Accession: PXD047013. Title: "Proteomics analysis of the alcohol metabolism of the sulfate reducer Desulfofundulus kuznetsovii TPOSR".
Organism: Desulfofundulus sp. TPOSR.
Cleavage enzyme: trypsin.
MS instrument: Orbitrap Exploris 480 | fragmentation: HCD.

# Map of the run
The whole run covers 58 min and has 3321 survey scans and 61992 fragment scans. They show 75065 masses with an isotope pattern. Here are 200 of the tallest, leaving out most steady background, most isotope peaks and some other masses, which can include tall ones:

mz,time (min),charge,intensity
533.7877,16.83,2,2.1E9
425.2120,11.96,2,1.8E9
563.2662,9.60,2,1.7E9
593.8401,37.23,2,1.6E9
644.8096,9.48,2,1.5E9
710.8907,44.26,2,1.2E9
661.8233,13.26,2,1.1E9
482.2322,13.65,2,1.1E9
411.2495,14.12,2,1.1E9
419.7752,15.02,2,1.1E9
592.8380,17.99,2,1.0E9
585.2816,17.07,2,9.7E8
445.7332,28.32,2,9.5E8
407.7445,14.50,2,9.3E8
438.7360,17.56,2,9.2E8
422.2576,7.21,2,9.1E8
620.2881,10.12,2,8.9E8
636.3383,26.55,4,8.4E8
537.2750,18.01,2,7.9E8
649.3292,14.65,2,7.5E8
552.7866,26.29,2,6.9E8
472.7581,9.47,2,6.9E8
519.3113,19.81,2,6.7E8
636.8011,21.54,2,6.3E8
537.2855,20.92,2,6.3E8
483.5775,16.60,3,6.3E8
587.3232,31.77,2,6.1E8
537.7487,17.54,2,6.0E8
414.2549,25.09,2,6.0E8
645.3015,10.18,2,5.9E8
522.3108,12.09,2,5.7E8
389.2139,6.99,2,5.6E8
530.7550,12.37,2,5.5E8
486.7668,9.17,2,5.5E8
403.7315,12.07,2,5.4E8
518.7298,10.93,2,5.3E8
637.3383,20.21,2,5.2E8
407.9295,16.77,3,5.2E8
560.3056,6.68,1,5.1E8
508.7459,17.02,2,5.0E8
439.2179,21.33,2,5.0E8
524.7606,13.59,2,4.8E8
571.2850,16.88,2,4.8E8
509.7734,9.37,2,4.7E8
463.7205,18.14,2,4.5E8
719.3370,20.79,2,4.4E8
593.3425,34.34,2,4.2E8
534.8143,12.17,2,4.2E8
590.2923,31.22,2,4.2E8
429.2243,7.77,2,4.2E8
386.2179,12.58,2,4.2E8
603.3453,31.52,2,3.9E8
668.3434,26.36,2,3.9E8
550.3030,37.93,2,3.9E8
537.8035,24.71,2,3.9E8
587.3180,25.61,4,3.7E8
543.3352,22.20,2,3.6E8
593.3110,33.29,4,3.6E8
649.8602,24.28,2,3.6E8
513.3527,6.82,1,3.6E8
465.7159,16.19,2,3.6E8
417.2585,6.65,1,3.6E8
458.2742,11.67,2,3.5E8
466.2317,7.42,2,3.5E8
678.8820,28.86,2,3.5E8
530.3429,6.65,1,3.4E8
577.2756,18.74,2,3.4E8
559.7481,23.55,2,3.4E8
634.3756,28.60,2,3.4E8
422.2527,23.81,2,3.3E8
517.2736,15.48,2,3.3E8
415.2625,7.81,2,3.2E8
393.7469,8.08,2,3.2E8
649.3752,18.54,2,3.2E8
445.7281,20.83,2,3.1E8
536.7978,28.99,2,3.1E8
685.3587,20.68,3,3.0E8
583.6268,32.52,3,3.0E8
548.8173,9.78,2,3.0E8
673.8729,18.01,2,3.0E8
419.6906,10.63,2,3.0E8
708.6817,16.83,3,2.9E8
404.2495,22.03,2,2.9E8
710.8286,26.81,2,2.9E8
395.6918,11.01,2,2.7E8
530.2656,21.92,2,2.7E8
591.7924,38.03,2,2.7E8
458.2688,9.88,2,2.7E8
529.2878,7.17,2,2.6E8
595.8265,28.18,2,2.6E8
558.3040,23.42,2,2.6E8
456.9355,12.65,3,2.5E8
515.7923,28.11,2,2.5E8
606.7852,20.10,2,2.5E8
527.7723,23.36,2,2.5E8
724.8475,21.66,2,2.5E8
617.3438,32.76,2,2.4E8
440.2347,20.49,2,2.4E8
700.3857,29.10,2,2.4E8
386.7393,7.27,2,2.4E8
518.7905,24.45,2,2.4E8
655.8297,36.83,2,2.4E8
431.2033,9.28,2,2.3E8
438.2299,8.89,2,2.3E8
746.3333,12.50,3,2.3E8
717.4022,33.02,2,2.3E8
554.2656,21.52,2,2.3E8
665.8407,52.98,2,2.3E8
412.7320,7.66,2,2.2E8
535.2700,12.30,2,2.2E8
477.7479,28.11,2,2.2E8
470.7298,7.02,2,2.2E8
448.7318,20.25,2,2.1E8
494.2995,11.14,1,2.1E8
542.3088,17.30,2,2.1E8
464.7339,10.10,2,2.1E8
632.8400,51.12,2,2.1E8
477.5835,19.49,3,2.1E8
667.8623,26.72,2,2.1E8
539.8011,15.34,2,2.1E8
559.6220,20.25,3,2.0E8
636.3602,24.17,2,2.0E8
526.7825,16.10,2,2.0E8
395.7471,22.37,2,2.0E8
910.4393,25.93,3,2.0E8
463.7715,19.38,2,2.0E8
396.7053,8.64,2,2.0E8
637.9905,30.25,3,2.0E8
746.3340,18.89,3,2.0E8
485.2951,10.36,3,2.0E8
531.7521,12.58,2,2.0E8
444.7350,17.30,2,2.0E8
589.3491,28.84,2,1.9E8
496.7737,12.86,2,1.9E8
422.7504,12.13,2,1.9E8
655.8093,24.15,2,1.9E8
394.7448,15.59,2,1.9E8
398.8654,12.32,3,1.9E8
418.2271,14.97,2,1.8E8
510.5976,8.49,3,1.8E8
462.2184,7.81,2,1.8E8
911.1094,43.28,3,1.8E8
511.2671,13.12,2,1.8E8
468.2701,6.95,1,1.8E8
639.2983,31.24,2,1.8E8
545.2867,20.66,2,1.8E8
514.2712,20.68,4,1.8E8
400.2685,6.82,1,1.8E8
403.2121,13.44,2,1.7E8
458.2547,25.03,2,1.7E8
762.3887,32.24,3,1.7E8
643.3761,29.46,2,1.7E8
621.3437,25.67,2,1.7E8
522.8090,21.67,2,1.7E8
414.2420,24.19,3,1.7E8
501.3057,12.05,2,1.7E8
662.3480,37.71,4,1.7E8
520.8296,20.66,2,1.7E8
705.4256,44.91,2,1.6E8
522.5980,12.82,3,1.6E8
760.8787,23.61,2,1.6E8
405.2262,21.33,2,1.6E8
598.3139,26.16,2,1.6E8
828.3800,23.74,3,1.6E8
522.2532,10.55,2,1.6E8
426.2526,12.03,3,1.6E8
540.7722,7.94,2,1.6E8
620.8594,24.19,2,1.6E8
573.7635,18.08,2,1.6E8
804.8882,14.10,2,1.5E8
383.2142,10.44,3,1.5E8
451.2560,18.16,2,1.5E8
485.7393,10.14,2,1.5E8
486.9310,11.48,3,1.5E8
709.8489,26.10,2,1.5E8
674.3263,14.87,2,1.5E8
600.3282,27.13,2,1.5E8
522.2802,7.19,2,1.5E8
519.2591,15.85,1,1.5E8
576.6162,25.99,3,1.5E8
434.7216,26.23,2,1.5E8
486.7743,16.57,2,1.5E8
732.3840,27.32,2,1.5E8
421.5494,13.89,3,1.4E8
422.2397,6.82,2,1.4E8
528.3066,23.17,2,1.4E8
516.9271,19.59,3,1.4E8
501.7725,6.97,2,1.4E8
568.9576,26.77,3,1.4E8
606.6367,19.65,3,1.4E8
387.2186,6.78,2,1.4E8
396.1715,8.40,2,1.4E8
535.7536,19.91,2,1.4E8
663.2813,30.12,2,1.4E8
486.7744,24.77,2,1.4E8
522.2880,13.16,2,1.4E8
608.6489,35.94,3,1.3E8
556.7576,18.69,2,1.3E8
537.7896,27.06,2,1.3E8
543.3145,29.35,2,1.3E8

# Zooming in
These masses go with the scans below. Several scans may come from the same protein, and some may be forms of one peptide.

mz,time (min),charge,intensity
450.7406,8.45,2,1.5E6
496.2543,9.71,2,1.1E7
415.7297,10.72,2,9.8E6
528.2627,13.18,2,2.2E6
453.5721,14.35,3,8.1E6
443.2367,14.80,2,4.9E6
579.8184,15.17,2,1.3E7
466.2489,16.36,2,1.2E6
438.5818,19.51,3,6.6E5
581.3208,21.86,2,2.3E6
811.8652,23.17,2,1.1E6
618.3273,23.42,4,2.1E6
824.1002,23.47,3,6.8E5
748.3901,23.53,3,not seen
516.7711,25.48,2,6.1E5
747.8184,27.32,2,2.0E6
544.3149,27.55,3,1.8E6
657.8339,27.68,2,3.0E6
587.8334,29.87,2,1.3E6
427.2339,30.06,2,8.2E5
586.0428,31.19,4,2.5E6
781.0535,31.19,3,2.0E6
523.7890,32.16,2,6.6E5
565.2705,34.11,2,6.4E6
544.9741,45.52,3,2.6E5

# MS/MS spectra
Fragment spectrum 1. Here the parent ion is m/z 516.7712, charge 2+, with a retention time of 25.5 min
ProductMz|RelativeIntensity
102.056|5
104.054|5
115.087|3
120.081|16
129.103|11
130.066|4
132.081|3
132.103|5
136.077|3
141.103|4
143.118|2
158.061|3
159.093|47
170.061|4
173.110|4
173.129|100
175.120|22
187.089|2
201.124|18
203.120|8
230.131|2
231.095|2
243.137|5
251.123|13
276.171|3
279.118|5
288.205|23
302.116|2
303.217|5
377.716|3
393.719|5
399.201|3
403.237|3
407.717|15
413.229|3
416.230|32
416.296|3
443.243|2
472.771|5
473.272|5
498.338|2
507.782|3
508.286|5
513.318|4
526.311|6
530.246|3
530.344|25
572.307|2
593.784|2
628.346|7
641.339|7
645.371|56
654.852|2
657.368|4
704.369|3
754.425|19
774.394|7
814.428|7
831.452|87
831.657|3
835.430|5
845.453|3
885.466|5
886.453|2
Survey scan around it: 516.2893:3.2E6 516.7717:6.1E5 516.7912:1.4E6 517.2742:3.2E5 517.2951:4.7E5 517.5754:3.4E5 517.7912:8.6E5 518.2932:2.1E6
What it could be: {"FMLDLHTR": 0.98}
From: Serine--tRNA ligase (serS, A0A1M6LFE2, Desulfofundulus thermosubterraneus)
Fragment matches:
imm(M)	104.05
imm(F)	120.08
y(1)	175.12
a(2)	251.12
y(2)	276.17
b(2)	279.12
y(6)^2	377.72
y(3)	413.23
y(7)^2	443.24
y(4)	526.31
y(5)	641.34
y(6)	754.43
y(7)	885.47

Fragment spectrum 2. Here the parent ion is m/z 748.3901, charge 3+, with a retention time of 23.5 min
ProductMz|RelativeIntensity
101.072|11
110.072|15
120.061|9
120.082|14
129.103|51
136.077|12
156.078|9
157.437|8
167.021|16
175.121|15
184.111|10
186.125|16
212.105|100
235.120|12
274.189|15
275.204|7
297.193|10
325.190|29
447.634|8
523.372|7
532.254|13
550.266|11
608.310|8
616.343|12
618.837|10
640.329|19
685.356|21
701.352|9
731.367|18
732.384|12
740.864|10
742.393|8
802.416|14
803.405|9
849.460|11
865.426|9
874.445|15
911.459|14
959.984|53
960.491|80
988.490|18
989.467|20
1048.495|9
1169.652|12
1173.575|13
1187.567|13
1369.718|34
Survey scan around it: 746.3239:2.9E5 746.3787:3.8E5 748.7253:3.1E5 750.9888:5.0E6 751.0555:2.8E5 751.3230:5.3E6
What it could be: {"PNIPHESVPVGKDAADNVEVR": 0.99}
From: Serine--tRNA ligase (serS, A0A1M6LFE2, Desulfofundulus thermosubterraneus)
Fragment matches:
imm(H)	110.07
y(1)	175.12
a(2)	184.11
internal-GK	186.13
b(2)	212.11
internal-PH	235.12
y(2)	274.19
a(3)	297.19
b(3)	325.19
y(10)-NH3^2	550.27
y(5)	616.34
y(18)^3	640.33
y(13)^2	685.36
y(6)	731.37
prec-H2O^3	742.39
y(7)	802.42
b(8)	874.45
y(17)^2	911.46
y(18)^2	959.98
y(18)^2 isotope	960.49
y(11)	1173.58
y(13)	1369.72

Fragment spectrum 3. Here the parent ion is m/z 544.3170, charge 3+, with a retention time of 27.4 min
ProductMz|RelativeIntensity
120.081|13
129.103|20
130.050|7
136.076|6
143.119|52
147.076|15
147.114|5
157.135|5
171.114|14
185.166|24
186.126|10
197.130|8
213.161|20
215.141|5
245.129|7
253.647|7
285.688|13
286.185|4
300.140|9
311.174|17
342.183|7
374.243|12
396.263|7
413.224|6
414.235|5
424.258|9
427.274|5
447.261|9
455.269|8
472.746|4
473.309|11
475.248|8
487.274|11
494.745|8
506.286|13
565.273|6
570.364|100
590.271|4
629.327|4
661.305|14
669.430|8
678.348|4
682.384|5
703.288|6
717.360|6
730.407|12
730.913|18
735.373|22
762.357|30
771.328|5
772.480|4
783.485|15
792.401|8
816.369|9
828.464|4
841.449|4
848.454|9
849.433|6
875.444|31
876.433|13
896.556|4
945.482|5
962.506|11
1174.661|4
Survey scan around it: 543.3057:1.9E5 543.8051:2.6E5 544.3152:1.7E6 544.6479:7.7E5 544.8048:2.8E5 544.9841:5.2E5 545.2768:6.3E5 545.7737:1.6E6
What it could be: {"GLTGKDYINVPVNLK": 0.90}
From: Ferredoxin (SAMN02745219_02238, A0A1M6I7X9, Desulfofundulus thermosubterraneus)
Fragment matches:
y(1)-H2O	129.10
imm(Y)	136.08
a(2)	143.12
y(1)	147.11
b(2)	171.11
internal-GK	186.13
internal-VP	197.13
internal-LT	215.14
y(5)^2	285.69
b(4)-H2O	311.17
y(3)	374.24
internal-INVP	424.26
b(9)-H2O^2	472.75
y(4)	473.31
y(5)	570.36
y(6)	669.43
b(7)-H2O	717.36
y(13)^2	730.91
b(7)	735.37
y(7)	783.49
b(8)	848.45
y(8)	896.56
b(9)-NH3	945.48
b(9)	962.51
y(10)	1174.66

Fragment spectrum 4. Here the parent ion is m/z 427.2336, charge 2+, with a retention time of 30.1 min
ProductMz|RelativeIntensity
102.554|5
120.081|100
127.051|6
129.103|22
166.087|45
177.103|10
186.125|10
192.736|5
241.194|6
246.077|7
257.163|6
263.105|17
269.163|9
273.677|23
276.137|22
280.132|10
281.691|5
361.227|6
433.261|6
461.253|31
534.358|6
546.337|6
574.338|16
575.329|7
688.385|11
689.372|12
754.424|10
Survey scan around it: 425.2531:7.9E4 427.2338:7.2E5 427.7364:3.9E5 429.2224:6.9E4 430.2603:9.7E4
What it could be: {"GKAGFINF": 0.99}
From: Ferredoxin (SAMN02745219_02238, A0A1M6I7X9, Desulfofundulus thermosubterraneus)
Fragment matches:
imm(F)	120.08
y(1)	166.09
b(2)	186.13
b(3)	257.16
y(2)-NH3	263.11
internal-AGF	276.14
y(2)	280.13
a(5)	433.26
b(5)	461.25
b(6)	574.34
b(7)	688.39

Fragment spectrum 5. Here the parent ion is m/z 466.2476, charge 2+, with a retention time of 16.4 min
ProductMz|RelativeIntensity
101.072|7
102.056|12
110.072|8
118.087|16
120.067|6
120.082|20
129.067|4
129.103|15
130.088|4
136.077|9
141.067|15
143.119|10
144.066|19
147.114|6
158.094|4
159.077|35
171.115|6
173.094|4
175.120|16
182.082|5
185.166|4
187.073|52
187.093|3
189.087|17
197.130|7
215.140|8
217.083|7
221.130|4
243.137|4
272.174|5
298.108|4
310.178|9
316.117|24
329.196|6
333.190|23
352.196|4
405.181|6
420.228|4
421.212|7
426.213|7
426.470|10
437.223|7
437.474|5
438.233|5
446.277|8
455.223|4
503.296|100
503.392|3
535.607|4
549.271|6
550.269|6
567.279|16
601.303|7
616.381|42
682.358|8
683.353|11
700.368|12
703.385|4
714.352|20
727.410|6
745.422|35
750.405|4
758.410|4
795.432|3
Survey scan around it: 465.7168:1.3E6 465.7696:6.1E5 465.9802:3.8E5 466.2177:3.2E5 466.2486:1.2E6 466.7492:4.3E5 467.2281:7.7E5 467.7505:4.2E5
What it could be: {"GEEIGLGTR": 0.99}
From: Ferredoxin (SAMN02745219_02238, A0A1M6I7X9, Desulfofundulus thermosubterraneus)
Fragment matches:
imm(E)	102.06
internal-IG-CO	143.12
y(1)-NH3	158.09
a(2)	159.08
internal-IG	171.12
y(1)	175.12
b(2)	187.07
internal-EI-CO	215.14
internal-EI	243.14
b(3)-H2O	298.11
b(3)	316.12
y(3)	333.19
y(4)	446.28
y(5)	503.30
y(6)	616.38
y(7)-H2O	727.41
y(7)	745.42

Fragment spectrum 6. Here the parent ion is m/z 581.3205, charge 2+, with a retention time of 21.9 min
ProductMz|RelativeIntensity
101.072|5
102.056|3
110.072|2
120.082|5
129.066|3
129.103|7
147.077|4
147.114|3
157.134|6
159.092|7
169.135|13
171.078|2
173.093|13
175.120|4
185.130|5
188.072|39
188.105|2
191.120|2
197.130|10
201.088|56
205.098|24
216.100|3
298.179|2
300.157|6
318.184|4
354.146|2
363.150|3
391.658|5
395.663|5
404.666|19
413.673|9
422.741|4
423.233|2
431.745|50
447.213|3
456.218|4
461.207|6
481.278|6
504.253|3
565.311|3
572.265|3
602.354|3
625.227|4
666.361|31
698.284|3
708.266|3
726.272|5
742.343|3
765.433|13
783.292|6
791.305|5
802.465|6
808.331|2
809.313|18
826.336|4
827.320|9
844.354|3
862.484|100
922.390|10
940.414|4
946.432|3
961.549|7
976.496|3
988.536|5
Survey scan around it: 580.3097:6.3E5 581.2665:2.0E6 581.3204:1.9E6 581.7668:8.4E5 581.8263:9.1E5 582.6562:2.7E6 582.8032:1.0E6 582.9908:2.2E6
What it could be: {"AEVPVTNLYR": 0.99}
From: Serine--tRNA ligase (serS, A0A1M6LFE2, Desulfofundulus thermosubterraneus)
Fragment matches:
imm(E)	102.06
internal-VP-CO	169.14
a(2)	173.09
y(1)	175.12
internal-TN-CO	188.11
internal-VP	197.13
b(2)	201.09
internal-TN	216.10
internal-PVT	298.18
b(3)	300.16
y(7)-H2O^2	422.74
y(7)-NH3^2	423.23
y(7)^2	431.75
y(8)^2	481.28
y(4)	565.31
y(5)	666.36
y(6)	765.43
y(7)	862.48
y(8)	961.55

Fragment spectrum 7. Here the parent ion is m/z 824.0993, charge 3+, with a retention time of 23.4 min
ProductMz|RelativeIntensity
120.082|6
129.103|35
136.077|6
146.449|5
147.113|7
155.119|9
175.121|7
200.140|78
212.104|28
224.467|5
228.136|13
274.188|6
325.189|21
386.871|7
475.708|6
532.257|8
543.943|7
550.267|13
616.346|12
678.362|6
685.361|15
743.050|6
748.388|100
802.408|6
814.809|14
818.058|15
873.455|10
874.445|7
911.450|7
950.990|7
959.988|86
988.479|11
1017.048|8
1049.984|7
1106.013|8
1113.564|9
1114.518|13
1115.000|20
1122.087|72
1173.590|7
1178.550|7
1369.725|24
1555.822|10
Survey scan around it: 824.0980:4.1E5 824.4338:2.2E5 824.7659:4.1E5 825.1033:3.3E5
Against scan 2, the neutral mass is about 227.13 Da heavier. Shared peaks include that scan's y(2), y(5), y(7), y(11), y(13), y(13)^2, y(17)^2 and y(18)^2.
What it could be: {"NIPNIPHESVPVGKDAADNVEVR": 0.99}
From: Serine--tRNA ligase (serS, A0A1M6LFE2, Desulfofundulus thermosubterraneus)
Fragment matches:
y(1)	175.12
a(2)	200.14
internal-PN	212.10
b(2)	228.14
y(2)	274.19
b(3)	325.19
y(10)-NH3^2	550.27
y(5)	616.35
y(13)^2	685.36
y(21)^3	748.39
y(7)	802.41
y(8)	873.46
y(17)^2	911.45
y(18)-H2O^2	950.99
y(18)^2	959.99
y(9)	988.48
y(21)-NH3^2	1113.56
y(21)^2	1122.09
y(11)	1173.59
y(13)	1369.73
y(15)	1555.82

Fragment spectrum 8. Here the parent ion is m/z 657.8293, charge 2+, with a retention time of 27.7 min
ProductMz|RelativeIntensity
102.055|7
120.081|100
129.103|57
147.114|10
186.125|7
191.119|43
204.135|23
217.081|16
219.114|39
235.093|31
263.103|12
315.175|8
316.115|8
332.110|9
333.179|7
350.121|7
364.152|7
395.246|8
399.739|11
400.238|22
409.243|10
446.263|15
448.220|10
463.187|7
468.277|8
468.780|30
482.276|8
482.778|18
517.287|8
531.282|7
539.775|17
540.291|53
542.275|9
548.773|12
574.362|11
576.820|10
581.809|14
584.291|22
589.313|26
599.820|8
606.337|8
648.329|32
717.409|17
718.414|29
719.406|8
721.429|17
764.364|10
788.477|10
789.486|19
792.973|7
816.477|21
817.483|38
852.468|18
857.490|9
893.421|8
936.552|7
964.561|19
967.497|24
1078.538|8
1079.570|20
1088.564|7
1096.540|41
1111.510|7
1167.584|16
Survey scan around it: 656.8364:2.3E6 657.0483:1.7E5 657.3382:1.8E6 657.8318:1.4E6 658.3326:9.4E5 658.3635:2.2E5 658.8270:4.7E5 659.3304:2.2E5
What it could be: {"FAEDMFKLEGK": 0.99}
From: Serine--tRNA ligase (serS, A0A1M6LFE2, Desulfofundulus thermosubterraneus)
Fragment matches:
imm(E)	102.06
imm(F)	120.08
y(1)-H2O	129.10
y(1)	147.11
y(2)-H2O	186.13
a(2)	191.12
y(2)	204.14
b(2)	219.11
internal-AED	316.12
y(3)	333.18
y(4)	446.26
b(4)	463.19
y(9)^2	548.77
y(5)	574.36
y(10)^2	584.29
y(6)	721.43
y(7)	852.47
y(8)	967.50
y(9)-H2O	1078.54
y(9)	1096.54
b(9)	1111.51
y(10)	1167.58

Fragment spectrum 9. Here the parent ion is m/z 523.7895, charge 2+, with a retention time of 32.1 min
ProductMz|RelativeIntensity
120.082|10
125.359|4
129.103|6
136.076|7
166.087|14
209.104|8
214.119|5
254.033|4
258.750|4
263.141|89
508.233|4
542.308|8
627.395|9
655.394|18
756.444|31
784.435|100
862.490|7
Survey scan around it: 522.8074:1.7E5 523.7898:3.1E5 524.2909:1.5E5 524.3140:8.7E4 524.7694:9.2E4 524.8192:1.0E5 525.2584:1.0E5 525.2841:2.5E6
What it could be: {"RGAGLSLEPF": 0.85}
From: Serine--tRNA ligase (serS, A0A1M6LFE2, Desulfofundulus thermosubterraneus)
Fragment matches:
imm(F)	120.08
y(1)	166.09
y(2)	263.14
b(6)	542.31
a(7)	627.40
b(7)	655.39
a(8)	756.44
b(8)	784.44

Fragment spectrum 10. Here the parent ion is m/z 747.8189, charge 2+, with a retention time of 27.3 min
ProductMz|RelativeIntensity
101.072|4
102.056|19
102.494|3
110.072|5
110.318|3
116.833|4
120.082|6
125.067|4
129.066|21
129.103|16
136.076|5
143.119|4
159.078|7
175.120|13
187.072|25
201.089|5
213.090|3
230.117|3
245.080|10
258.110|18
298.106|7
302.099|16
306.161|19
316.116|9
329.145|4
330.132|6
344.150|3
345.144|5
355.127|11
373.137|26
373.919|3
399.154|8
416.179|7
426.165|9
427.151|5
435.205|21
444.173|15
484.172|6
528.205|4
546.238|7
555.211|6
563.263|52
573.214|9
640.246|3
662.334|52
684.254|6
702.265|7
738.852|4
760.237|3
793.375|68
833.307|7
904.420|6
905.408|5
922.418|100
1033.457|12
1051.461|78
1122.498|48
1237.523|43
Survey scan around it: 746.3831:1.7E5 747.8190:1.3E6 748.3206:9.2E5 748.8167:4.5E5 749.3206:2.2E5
What it could be: {"AGEDAEEMVQEMR": 0.99}
From: Serine--tRNA ligase (serS, A0A1M6LFE2, Desulfofundulus thermosubterraneus)
Fragment matches:
a(2)	101.07
imm(E)	102.06
b(2)	129.07
internal-GE-CO	159.08
y(1)	175.12
internal-GE	187.07
internal-AE	201.09
a(3)	230.12
internal-ED	245.08
b(3)	258.11
internal-EDA-H2O	298.11
internal-GED	302.10
y(2)	306.16
internal-EDA	316.12
internal-AEE	330.13
a(4)	345.14
b(4)-H2O	355.13
b(4)	373.14
a(5)	416.18
b(5)-H2O	426.17
y(3)	435.21
b(5)	444.17
y(4)-NH3	546.24
b(6)-H2O	555.21
y(4)	563.26
b(6)	573.21
y(5)	662.33
b(7)-H2O	684.25
b(7)	702.27
y(6)	793.38
b(8)	833.31
y(7)	922.42
y(8)-H2O	1033.46
y(8)	1051.46
y(9)	1122.50
y(10)	1237.52

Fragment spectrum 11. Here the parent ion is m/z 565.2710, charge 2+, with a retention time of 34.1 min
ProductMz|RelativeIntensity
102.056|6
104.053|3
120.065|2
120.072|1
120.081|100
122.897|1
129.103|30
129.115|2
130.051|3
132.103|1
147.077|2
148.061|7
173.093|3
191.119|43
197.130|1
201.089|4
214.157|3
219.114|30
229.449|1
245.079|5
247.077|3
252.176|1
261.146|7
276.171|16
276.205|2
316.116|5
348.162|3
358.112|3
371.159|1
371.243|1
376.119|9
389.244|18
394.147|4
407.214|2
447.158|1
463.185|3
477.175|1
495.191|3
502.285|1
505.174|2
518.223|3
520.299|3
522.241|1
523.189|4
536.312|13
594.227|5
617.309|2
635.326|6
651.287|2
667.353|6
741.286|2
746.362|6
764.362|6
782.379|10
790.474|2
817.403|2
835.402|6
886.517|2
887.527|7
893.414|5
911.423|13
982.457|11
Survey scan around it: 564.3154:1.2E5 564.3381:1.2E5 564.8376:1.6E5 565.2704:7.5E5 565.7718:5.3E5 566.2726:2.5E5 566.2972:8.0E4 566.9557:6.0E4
Compared with scan 8, the neutral mass is about 185.12 Da lighter. Shared peaks include that scan's b(2) and b(4). Shifted by that mass: that scan's y(3) to 148.06 (y(1) here), y(4) to 261.15 (y(2) here), y(5) to 389.24 (y(3) here), y(6) to 536.31 (y(4) here), y(7) to 667.35 (y(5) here).
What it could be: {"FAEDMFKLE": 0.99}
From: Serine--tRNA ligase (serS, A0A1M6LFE2, Desulfofundulus thermosubterraneus)
Fragment matches:
imm(E)	102.06
imm(M)	104.05
imm(F)	120.08
y(1)-H2O	130.05
y(1)	148.06
internal-AE-CO	173.09
a(2)	191.12
internal-AE	201.09
b(2)	219.11
internal-ED	245.08
internal-DM	247.08
y(2)	261.15
internal-FK	276.17
internal-AED	316.12
internal-EDM-H2O	358.11
internal-EDM	376.12
y(3)	389.24
internal-DMF	394.15
internal-MFK	407.21
internal-AEDM	447.16
b(4)	463.19
internal-MFKL	520.30
internal-DMFK	522.24
internal-EDMF	523.19
y(4)	536.31
b(5)	594.23
y(5)	667.35
y(6)	782.38
y(7)-H2O	893.41
y(7)	911.42

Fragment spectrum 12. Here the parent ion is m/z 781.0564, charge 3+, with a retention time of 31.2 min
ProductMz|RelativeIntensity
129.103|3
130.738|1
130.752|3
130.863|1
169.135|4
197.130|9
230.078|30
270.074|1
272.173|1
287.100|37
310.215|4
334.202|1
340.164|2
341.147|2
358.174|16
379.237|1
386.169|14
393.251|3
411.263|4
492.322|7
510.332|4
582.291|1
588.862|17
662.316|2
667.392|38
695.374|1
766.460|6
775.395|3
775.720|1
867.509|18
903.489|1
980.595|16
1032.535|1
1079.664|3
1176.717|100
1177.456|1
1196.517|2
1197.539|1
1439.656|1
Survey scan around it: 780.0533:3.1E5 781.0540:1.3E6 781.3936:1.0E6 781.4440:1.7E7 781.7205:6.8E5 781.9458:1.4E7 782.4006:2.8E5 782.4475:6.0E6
What it could be: {"FTRPEDSYAELEKLTADAER": 0.90}
From: Serine--tRNA ligase (serS, A0A1M6LFE2, Desulfofundulus thermosubterraneus)
Fragment matches:
y(3)-NH3	358.17
y(6)	662.32
y(7)	775.40
y(8)	903.49
y(9)	1032.54
b(10)	1196.52
Likely co-fragmented peptide: NDGVPVITVPGGIAPR [z=2] - b(2) 230.08, y(2) 272.17, b(3) 287.10, b(4) 386.17, b(6) 582.29, y(7) 667.39, b(7) 695.37, y(8) 766.46, y(9) 867.51, y(10) 980.60, y(11) 1079.66, y(12) 1176.72

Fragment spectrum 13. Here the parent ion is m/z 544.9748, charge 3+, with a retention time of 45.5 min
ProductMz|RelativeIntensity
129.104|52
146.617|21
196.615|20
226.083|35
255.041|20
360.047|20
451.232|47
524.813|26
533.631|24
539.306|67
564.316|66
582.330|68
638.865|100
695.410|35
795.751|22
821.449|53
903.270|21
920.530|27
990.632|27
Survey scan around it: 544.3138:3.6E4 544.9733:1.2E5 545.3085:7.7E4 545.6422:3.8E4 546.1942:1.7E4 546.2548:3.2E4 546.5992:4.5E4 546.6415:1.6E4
What it could be: {"ENLLDKVEKLFER": 0.99}
From: Ferredoxin (SAMN02745219_02238, A0A1M6I7X9, Desulfofundulus thermosubterraneus)
Fragment matches:
b(2)-H2O	226.08
y(3)	451.23
y(8)^2	524.81
y(4)	564.32
y(9)^2	582.33
y(10)^2	638.87
y(11)^2	695.41
y(6)	821.45
y(7)	920.53

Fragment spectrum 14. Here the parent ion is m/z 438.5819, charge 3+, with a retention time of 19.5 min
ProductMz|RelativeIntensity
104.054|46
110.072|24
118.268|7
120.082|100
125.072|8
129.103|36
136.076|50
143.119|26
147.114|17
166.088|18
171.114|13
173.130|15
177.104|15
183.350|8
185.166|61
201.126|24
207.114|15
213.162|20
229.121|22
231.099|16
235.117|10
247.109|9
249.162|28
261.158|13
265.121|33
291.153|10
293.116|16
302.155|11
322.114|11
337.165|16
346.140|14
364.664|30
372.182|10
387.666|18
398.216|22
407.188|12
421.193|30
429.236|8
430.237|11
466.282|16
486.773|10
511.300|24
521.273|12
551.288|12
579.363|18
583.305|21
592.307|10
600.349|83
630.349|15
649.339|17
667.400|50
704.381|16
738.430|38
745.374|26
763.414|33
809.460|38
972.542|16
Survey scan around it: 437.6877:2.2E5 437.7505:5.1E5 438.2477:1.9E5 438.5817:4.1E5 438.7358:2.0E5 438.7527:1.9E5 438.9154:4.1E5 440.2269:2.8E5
What it could be: {"IVEYAAGVLHNK": 0.99}
From: Ferredoxin (SAMN02745219_02238, A0A1M6I7X9, Desulfofundulus thermosubterraneus)
Fragment matches:
imm(H)	110.07
y(1)-H2O	129.10
imm(Y)	136.08
y(1)	147.11
a(2)	185.17
b(2)	213.16
y(2)	261.16
y(3)	398.22
y(9)^2	486.77
y(4)	511.30
y(10)^2	551.29
y(11)-NH3^2	592.31
y(6)	667.40
y(7)	738.43
y(8)	809.46
y(9)	972.54

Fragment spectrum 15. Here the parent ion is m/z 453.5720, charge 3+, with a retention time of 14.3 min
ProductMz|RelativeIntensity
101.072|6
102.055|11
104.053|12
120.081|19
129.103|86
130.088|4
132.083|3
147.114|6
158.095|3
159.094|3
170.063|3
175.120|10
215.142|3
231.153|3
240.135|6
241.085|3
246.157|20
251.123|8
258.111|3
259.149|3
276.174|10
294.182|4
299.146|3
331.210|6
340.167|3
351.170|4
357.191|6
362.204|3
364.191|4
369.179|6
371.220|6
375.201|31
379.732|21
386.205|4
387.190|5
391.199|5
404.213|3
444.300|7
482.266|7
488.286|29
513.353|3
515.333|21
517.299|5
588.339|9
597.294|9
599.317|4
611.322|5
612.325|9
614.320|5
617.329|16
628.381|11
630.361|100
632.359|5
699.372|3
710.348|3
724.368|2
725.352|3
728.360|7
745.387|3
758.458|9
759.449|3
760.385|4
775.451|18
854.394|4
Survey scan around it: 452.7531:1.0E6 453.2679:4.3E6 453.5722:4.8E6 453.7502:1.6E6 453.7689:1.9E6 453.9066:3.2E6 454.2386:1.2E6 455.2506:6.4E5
What it could be: {"WKTEPEAIQEK": 0.80}
From: Ferredoxin (SAMN02745219_02238, A0A1M6I7X9, Desulfofundulus thermosubterraneus), if the peptide is right
Fragment matches:
imm(Q)	101.07
imm(E)	102.06
y(1)-H2O	129.10
y(1)-NH3	130.09
y(1)	147.11
b(2)^2	158.10
imm(W)	159.09
y(4)^2	259.15
y(3)-H2O	386.21
y(3)-NH3	387.19
y(3)	404.21
y(4)	517.30
y(5)	588.34
y(6)-H2O	699.37

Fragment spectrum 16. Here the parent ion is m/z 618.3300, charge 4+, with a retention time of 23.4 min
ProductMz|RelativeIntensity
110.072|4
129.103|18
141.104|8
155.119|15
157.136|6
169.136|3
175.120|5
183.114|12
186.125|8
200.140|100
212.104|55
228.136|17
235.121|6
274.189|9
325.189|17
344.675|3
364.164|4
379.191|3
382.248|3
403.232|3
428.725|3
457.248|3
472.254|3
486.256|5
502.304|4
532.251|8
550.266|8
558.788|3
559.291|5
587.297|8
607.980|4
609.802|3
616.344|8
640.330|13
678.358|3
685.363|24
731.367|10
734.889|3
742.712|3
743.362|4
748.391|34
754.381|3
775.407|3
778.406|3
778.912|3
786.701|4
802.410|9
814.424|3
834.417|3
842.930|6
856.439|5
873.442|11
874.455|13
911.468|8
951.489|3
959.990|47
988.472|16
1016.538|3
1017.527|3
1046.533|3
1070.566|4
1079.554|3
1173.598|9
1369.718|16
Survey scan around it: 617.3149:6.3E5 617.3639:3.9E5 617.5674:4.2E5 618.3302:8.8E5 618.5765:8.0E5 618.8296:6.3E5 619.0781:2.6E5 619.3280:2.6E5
Same neutral mass as scan 7, at another charge and at about the same time. Recurring here: scan 7's y(8), y(9), y(11), y(13), y(13)^2, y(17)^2, y(18)^2 and y(21)^3.
What it could be: {"NIPNIPHESVPVGKDAADNVEVR": 0.90}
From: Serine--tRNA ligase (serS, A0A1M6LFE2, Desulfofundulus thermosubterraneus)
Fragment matches:
imm(H)	110.07
y(1)	175.12
internal-GK	186.13
a(2)	200.14
internal-PN	212.10
b(2)	228.14
internal-PH	235.12
y(2)	274.19
b(3)	325.19
internal-PHE	364.16
internal-PVGK	382.25
y(3)	403.23
y(13)^3	457.25
y(4)	502.30
y(10)-NH3^2	550.27
y(10)^2	558.79
y(11)^2	587.30
y(17)^3	607.98
y(5)	616.34
y(18)^3	640.33
y(13)^2	685.36
y(6)	731.37
y(14)^2	734.89
y(21)^3	748.39
y(15)^2	778.41
y(15)^2 isotope	778.91
y(7)	802.41
y(16)-NH3^2	834.42
y(16)^2	842.93
y(8)	873.44
y(17)^2	911.47
y(18)-NH3^2	951.49
y(18)^2	959.99
y(9)	988.47
y(19)^2	1016.54
y(11)	1173.60
y(13)	1369.72

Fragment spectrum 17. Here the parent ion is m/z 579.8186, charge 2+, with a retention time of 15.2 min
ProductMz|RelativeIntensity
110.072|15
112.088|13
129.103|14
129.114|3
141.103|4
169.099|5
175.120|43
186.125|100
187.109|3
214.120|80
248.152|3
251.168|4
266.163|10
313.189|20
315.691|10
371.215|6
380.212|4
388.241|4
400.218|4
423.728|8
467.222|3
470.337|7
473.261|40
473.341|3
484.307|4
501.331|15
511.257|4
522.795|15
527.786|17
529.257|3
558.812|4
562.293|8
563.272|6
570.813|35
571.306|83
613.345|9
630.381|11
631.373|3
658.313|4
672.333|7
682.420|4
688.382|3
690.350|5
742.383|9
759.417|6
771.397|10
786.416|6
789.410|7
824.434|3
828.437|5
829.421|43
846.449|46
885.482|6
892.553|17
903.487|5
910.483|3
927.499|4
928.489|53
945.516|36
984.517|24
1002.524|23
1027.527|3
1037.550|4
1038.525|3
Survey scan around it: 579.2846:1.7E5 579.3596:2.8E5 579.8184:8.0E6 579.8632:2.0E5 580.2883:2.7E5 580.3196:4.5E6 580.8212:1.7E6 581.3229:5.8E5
What it could be: {"NVVSEEIGRR": 0.99}
From: Serine--tRNA ligase (serS, A0A1M6LFE2, Desulfofundulus thermosubterraneus)
Fragment matches:
imm(R-NH3)	112.09
imm(R)	129.11
internal-VS-H2O	169.10
y(1)	175.12
a(2)	186.13
internal-VS	187.11
b(2)	214.12
b(3)	313.19
y(5)^2	315.69
y(3)-NH3	371.22
y(6)^2	380.21
y(3)	388.24
b(4)	400.22
y(7)^2	423.73
y(8)^2	473.26
y(4)-NH3	484.31
y(4)	501.33
b(5)-H2O	511.26
y(9)^2	522.80
b(5)	529.26
prec-H2O^2	570.81
prec-NH3^2	571.31
y(5)-NH3	613.35
y(5)	630.38
b(6)	658.31
y(6)-NH3	742.38
y(6)	759.42
b(7)	771.40
y(7)-H2O	828.44
y(7)-NH3	829.42
y(7)	846.45
y(8)-H2O	927.50
y(8)-NH3	928.49
y(8)	945.52
b(9)	984.52

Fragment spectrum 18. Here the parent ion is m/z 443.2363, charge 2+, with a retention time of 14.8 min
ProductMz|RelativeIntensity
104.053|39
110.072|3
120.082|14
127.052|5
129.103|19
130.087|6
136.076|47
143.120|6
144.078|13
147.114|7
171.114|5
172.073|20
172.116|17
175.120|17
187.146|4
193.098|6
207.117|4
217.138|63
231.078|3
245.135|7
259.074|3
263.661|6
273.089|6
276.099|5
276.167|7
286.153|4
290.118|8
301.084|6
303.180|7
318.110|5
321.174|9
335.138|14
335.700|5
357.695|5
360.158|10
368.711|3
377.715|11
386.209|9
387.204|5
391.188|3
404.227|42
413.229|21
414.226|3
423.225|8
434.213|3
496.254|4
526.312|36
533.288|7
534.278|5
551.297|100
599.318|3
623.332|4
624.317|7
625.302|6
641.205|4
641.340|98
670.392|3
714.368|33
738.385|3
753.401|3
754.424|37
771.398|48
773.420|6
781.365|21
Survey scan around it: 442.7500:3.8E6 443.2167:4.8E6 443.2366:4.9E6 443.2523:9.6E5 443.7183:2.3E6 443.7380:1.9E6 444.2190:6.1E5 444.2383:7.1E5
Compared with scan 1, the neutral mass is about 147.07 Da lighter. The peaks in common include scan 1's y(1), y(2), y(3), y(4), y(5), y(6) and y(6)^2.
What it could be: {"MLDLHTR": 0.99}
From: Serine--tRNA ligase (serS, A0A1M6LFE2, Desulfofundulus thermosubterraneus)
Fragment matches:
imm(M)	104.05
imm(H)	110.07
y(1)	175.12
a(2)	217.14
b(2)	245.14
y(4)^2	263.66
y(2)	276.17
y(5)^2	321.17
b(3)	360.16
y(6)-H2O^2	368.71
y(6)^2	377.72
y(3)	413.23
y(4)	526.31
y(5)-H2O	623.33
y(5)-NH3	624.32
y(5)	641.34
y(6)	754.42

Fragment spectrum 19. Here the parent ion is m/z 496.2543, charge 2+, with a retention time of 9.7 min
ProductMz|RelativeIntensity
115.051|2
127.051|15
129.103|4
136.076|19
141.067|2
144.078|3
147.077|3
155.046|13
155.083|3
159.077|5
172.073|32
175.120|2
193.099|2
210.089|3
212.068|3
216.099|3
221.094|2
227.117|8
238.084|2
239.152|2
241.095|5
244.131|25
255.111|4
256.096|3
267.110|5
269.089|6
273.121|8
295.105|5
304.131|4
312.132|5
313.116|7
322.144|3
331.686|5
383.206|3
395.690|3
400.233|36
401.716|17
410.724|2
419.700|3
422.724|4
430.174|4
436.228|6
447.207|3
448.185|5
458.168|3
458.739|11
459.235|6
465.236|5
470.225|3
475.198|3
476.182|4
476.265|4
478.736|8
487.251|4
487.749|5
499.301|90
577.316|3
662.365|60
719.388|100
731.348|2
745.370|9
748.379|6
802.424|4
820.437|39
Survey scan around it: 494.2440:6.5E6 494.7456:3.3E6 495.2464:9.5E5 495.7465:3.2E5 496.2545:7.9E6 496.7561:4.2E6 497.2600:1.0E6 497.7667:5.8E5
What it could be: {"GNTGYVRPQ": 0.99}
From: Ferredoxin (SAMN02745219_02238, A0A1M6I7X9, Desulfofundulus thermosubterraneus)
Fragment matches:
imm(Y)	136.08
internal-TG-H2O	141.07
a(2)	144.08
y(1)	147.08
b(2)-NH3	155.05
internal-TG	159.08
b(2)	172.07
internal-GY-CO	193.10
internal-NT	216.10
internal-GY	221.09
y(2)	244.13
b(3)-H2O	255.11
b(3)-NH3	256.10
b(3)	273.12
internal-TGY-H2O	304.13
b(4)-H2O	312.13
b(4)-NH3	313.12
internal-TGY	322.14
y(5)^2	331.69
y(3)-NH3	383.21
y(3)	400.23
y(7)-H2O^2	401.72
y(7)^2	410.72
y(8)-H2O^2	458.74
y(8)-NH3^2	459.24
b(5)-H2O	475.20
b(5)-NH3	476.18
internal-GYVR	476.27
prec-H2O^2	487.25
prec-H2O^2 isotope	487.75
y(4)	499.30
y(5)	662.37
y(6)	719.39
b(7)-NH3	731.35
b(7)	748.38
y(7)-H2O	802.42
y(7)	820.44

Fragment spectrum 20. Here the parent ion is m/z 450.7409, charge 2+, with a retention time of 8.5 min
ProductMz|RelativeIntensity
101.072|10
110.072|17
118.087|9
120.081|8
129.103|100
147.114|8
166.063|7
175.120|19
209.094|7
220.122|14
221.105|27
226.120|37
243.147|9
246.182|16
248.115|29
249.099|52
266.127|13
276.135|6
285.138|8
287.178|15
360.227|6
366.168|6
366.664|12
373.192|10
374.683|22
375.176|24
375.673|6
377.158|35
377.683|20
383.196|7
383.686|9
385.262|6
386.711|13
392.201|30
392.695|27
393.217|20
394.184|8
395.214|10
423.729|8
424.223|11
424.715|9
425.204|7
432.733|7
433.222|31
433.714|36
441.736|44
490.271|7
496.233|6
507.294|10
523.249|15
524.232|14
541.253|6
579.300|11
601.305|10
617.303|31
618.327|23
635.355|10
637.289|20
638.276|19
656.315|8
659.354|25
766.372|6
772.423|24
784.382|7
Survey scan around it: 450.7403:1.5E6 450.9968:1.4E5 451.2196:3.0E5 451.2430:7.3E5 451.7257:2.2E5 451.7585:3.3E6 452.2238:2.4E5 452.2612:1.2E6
What it could be: {"QHQFNKV": 0.99}
From: Serine--tRNA ligase (serS, A0A1M6LFE2, Desulfofundulus thermosubterraneus)
Fragment matches:
a(1)	101.07
imm(H)	110.07
y(1)	118.09
imm(F)	120.08
internal-NK	243.15
y(2)	246.18
b(2)-H2O	248.12
b(2)-NH3	249.10
b(2)	266.13
internal-QF	276.14
y(3)	360.23
b(3)-NH3	377.16
b(6)-H2O^2	383.20
b(6)-NH3^2	383.69
y(6)^2	386.71
b(6)^2	392.20
b(3)	394.18
prec-H2O^2	441.74
y(4)-NH3	490.27
y(4)	507.29
b(4)-H2O	523.25
b(4)-NH3	524.23
b(4)	541.25
y(5)-NH3	618.33
y(5)	635.36
b(5)-H2O	637.29
b(5)-NH3	638.28
b(6)-NH3	766.37
y(6)	772.42

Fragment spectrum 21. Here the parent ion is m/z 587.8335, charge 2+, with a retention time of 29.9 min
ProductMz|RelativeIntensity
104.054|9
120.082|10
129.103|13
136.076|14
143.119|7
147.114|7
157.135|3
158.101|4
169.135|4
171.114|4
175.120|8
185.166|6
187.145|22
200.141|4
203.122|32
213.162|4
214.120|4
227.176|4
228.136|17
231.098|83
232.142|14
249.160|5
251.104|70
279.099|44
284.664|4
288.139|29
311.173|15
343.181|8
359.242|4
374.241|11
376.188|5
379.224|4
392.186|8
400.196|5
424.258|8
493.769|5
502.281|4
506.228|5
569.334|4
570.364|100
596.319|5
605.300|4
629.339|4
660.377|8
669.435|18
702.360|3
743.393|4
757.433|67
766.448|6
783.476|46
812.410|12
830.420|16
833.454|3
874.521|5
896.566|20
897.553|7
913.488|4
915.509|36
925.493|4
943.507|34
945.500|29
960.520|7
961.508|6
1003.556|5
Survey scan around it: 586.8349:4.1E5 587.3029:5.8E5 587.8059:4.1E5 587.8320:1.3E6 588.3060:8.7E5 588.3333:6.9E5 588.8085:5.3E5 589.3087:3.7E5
Relative to scan 3, the neutral mass is about 456.28 Da lighter. The peaks in common include scan 3's y(1), y(3), y(5), y(6), y(7) and y(8). Moved by the same mass: that scan's b(7) to 279.10 (b(2) here), b(8) to 392.19 (b(3) here), b(9) to 506.23 (b(4) here).
What it could be: {"DYINVPVNLK": 0.99}
From: Ferredoxin (SAMN02745219_02238, A0A1M6I7X9, Desulfofundulus thermosubterraneus)
Fragment matches:
y(1)-H2O	129.10
imm(Y)	136.08
y(1)	147.11
a(2)	251.10
b(2)	279.10
internal-NVP	311.17
y(3)	374.24
b(3)	392.19
internal-INVP	424.26
b(4)	506.23
y(5)	570.36
b(5)	605.30
y(6)	669.44
y(7)-NH3	766.45
y(7)	783.48
y(8)	896.57

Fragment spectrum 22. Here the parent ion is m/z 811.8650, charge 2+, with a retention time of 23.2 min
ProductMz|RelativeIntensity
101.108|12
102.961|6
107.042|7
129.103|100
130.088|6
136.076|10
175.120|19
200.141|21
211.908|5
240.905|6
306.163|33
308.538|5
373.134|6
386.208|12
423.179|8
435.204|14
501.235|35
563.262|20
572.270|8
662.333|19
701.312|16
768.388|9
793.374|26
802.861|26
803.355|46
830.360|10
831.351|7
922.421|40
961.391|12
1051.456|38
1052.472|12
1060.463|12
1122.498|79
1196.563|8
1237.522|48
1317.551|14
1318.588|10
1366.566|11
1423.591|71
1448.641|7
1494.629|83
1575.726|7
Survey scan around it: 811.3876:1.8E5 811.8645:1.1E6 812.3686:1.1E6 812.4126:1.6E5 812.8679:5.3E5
Against scan 10, the neutral mass is about 128.09 Da heavier. Recurring here: that scan's y(3), y(4), y(5), y(6), y(7), y(8), y(9) and y(10). Moved by the same mass: that scan's b(3) to 386.21 (b(4) here), b(4) to 501.24 (b(5) here), b(5) to 572.27 (b(6) here), b(6) to 701.31 (b(7) here), b(7) to 830.36 (b(8) here).
What it could be: {"KAGEDAEEMVQEMR": 0.99}
From: Serine--tRNA ligase (serS, A0A1M6LFE2, Desulfofundulus thermosubterraneus)
Fragment matches:
a(1)	101.11
y(1)	175.12
b(2)	200.14
y(2)	306.16
internal-AGED	373.13
b(4)	386.21
y(3)	435.20
b(5)	501.24
y(4)	563.26
b(6)	572.27
y(5)	662.33
b(7)	701.31
y(6)	793.37
prec-H2O^2	802.86
prec-NH3^2	803.36
b(8)	830.36
y(7)	922.42
b(9)	961.39
y(8)	1051.46
b(10)	1060.46
y(9)	1122.50
y(10)	1237.52
b(12)	1317.55
y(11)	1366.57
y(12)	1423.59
y(13)	1494.63

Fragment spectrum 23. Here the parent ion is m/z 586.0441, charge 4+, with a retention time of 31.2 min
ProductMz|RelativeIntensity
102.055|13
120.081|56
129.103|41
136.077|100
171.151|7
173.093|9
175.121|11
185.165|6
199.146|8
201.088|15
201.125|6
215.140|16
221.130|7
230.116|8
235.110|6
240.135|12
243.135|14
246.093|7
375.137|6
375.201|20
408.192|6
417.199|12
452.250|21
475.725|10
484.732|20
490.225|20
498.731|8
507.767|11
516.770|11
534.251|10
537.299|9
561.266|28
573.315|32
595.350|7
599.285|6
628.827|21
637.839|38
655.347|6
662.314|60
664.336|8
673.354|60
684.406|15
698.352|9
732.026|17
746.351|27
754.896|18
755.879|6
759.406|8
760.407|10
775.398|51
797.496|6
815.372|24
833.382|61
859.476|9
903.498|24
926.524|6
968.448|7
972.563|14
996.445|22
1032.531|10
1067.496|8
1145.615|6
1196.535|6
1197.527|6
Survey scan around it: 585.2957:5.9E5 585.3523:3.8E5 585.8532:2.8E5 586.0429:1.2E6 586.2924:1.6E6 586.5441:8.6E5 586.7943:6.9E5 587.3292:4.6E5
Same neutral mass as scan 12, in a different charge state and at about the same time. The peaks in common include scan 12's b(10), y(6), y(7), y(8) and y(9).
What it could be: {"FTRPEDSYAELEKLTADAER": 0.99}
From: Serine--tRNA ligase (serS, A0A1M6LFE2, Desulfofundulus thermosubterraneus)
Fragment matches:
imm(E)	102.06
imm(F)	120.08
imm(Y)	136.08
internal-TA	173.09
y(1)	175.12
internal-AE	201.09
internal-LT	215.14
a(2)	221.13
internal-YA	235.11
b(4)-NH3^2	243.14
y(3)	375.20
b(7)-H2O^2	408.19
b(7)^2	417.20
y(8)^2	452.25
y(4)	490.23
b(8)^2	498.73
y(9)-H2O^2	507.77
y(9)^2	516.77
b(9)^2	534.25
y(5)	561.27
y(10)^2	573.32
y(11)-H2O^2	628.83
y(11)^2	637.84
y(6)	662.31
y(12)-H2O^2	664.34
y(12)^2	673.35
y(18)^3	698.35
y(19)^3	732.03
b(6)	746.35
y(13)^2	754.90
y(7)	775.40
b(7)-H2O	815.37
b(7)	833.38
y(8)	903.50
a(8)	968.45
b(8)	996.45
y(9)	1032.53
b(9)	1067.50
y(10)	1145.62
b(10)	1196.54
b(10) isotope	1197.53

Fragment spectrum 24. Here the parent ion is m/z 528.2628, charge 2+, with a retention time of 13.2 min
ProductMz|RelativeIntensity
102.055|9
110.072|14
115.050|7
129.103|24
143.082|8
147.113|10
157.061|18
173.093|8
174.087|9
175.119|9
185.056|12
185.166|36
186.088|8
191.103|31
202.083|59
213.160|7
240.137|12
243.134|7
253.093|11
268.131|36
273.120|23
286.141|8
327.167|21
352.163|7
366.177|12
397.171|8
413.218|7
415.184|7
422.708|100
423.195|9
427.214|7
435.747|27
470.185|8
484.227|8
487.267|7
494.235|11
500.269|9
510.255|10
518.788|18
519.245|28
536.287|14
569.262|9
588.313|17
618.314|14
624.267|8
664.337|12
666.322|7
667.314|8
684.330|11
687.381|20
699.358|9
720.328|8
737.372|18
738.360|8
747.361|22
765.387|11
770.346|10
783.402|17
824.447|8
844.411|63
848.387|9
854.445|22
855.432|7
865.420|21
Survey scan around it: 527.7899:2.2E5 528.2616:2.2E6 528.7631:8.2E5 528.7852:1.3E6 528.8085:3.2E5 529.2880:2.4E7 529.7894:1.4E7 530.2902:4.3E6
What it could be: {"SNAVDHLQTA": 0.99}
From: Ferredoxin (SAMN02745219_02238, A0A1M6I7X9, Desulfofundulus thermosubterraneus)
Fragment matches:
imm(H)	110.07
y(2)-H2O	173.09
a(2)	174.09
b(2)-NH3	185.06
y(2)	191.10
b(2)	202.08
b(3)	273.12
internal-AVD	286.14
internal-VDH	352.16
internal-DHL	366.18
b(5)-NH3	470.19
internal-DHLQ	494.24
y(6)-H2O	666.32
y(6)-NH3	667.31
y(6)	684.33
b(7)-NH3	720.33
y(7)-H2O	765.39
y(7)	783.40
b(8)-NH3	848.39
y(8)	854.45
b(8)	865.42

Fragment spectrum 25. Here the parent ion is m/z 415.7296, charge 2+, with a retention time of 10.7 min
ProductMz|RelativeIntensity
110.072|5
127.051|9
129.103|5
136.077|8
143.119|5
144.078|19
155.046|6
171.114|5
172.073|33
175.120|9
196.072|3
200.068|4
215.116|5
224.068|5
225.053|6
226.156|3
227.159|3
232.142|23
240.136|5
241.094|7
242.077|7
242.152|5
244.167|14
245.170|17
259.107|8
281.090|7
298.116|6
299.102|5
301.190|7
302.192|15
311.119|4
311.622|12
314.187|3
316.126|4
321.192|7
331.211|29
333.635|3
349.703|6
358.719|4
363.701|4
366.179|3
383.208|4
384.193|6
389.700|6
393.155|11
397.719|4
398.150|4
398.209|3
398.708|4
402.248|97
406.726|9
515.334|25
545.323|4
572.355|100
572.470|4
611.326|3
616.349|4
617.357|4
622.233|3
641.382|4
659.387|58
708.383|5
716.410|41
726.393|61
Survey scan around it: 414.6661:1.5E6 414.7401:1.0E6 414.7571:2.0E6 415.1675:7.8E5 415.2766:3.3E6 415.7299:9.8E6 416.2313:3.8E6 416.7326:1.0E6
What it could be: {"NGSGLAVGR": 0.99}
From: Serine--tRNA ligase (serS, A0A1M6LFE2, Desulfofundulus thermosubterraneus)
Fragment matches:
internal-GL-CO	143.12
a(2)	144.08
b(2)-NH3	155.05
internal-GL	171.11
b(2)	172.07
y(1)	175.12
y(2)-NH3	215.12
y(2)	232.14
b(3)-H2O	241.09
b(3)-NH3	242.08
internal-GLA	242.15
b(3)	259.11
b(4)-H2O	298.12
b(4)-NH3	299.10
y(3)-NH3	314.19
b(4)	316.13
y(7)-H2O^2	321.19
y(3)	331.21
y(8)-H2O^2	349.70
y(4)	402.25
prec-H2O^2	406.73
y(5)	515.33
y(6)	572.36
y(7)-H2O	641.38
y(7)	659.39
y(8)	716.41

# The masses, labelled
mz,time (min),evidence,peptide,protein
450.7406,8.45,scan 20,QHQFNKV,serS
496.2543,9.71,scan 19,GNTGYVRPQ,Ferredoxin (A0A1M6I7X9)
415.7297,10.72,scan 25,NGSGLAVGR,serS
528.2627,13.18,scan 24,SNAVDHLQTA,Ferredoxin (A0A1M6I7X9)
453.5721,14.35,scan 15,WKTEPEAIQEK (uncertain),"Ferredoxin (A0A1M6I7X9), if the peptide is right"
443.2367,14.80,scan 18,MLDLHTR,serS
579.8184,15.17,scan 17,NVVSEEIGRR,serS
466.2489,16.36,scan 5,GEEIGLGTR,Ferredoxin (A0A1M6I7X9)
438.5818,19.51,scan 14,IVEYAAGVLHNK,Ferredoxin (A0A1M6I7X9)
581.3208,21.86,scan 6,AEVPVTNLYR,serS
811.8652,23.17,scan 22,KAGEDAEEMVQEMR,serS
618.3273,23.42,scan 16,NIPNIPHESVPVGKDAADNVEVR,serS
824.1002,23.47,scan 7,NIPNIPHESVPVGKDAADNVEVR,serS
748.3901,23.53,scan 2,PNIPHESVPVGKDAADNVEVR,serS
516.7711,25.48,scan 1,FMLDLHTR,serS
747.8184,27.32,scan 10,AGEDAEEMVQEMR,serS
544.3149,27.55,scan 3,GLTGKDYINVPVNLK,Ferredoxin (A0A1M6I7X9)
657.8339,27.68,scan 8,FAEDMFKLEGK,serS
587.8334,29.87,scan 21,DYINVPVNLK,Ferredoxin (A0A1M6I7X9)
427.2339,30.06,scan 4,GKAGFINF,Ferredoxin (A0A1M6I7X9)
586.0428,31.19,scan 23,FTRPEDSYAELEKLTADAER,serS
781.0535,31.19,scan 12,FTRPEDSYAELEKLTADAER,serS
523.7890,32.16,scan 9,RGAGLSLEPF,serS
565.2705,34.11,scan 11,FAEDMFKLE,serS
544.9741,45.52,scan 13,ENLLDKVEKLFER,Ferredoxin (A0A1M6I7X9)

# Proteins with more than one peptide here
- Scans 1, 2, 6, 7, 8, 9, 10, 11, 12, 16, 17, 18, 20, 22, 23 and 25: 14 peptides of Serine--tRNA ligase (serS, A0A1M6LFE2, Desulfofundulus thermosubterraneus). These scans cover residues 21-30, 52-61, 63-76, 102-124, 179-186, 213-223, 231-240, 277-283, 288-307 and 381-389 of its 424 residues.
- Scans 3, 4, 5, 13, 14, 19, 21 and 24: 8 peptides of Ferredoxin (SAMN02745219_02238, A0A1M6I7X9, Desulfofundulus thermosubterraneus). These scans cover residues 16-28, 51-59, 89-98, 117-131, 256-267, 269-276 and 353-361 of its 368 residues. Scan 15 may belong here too.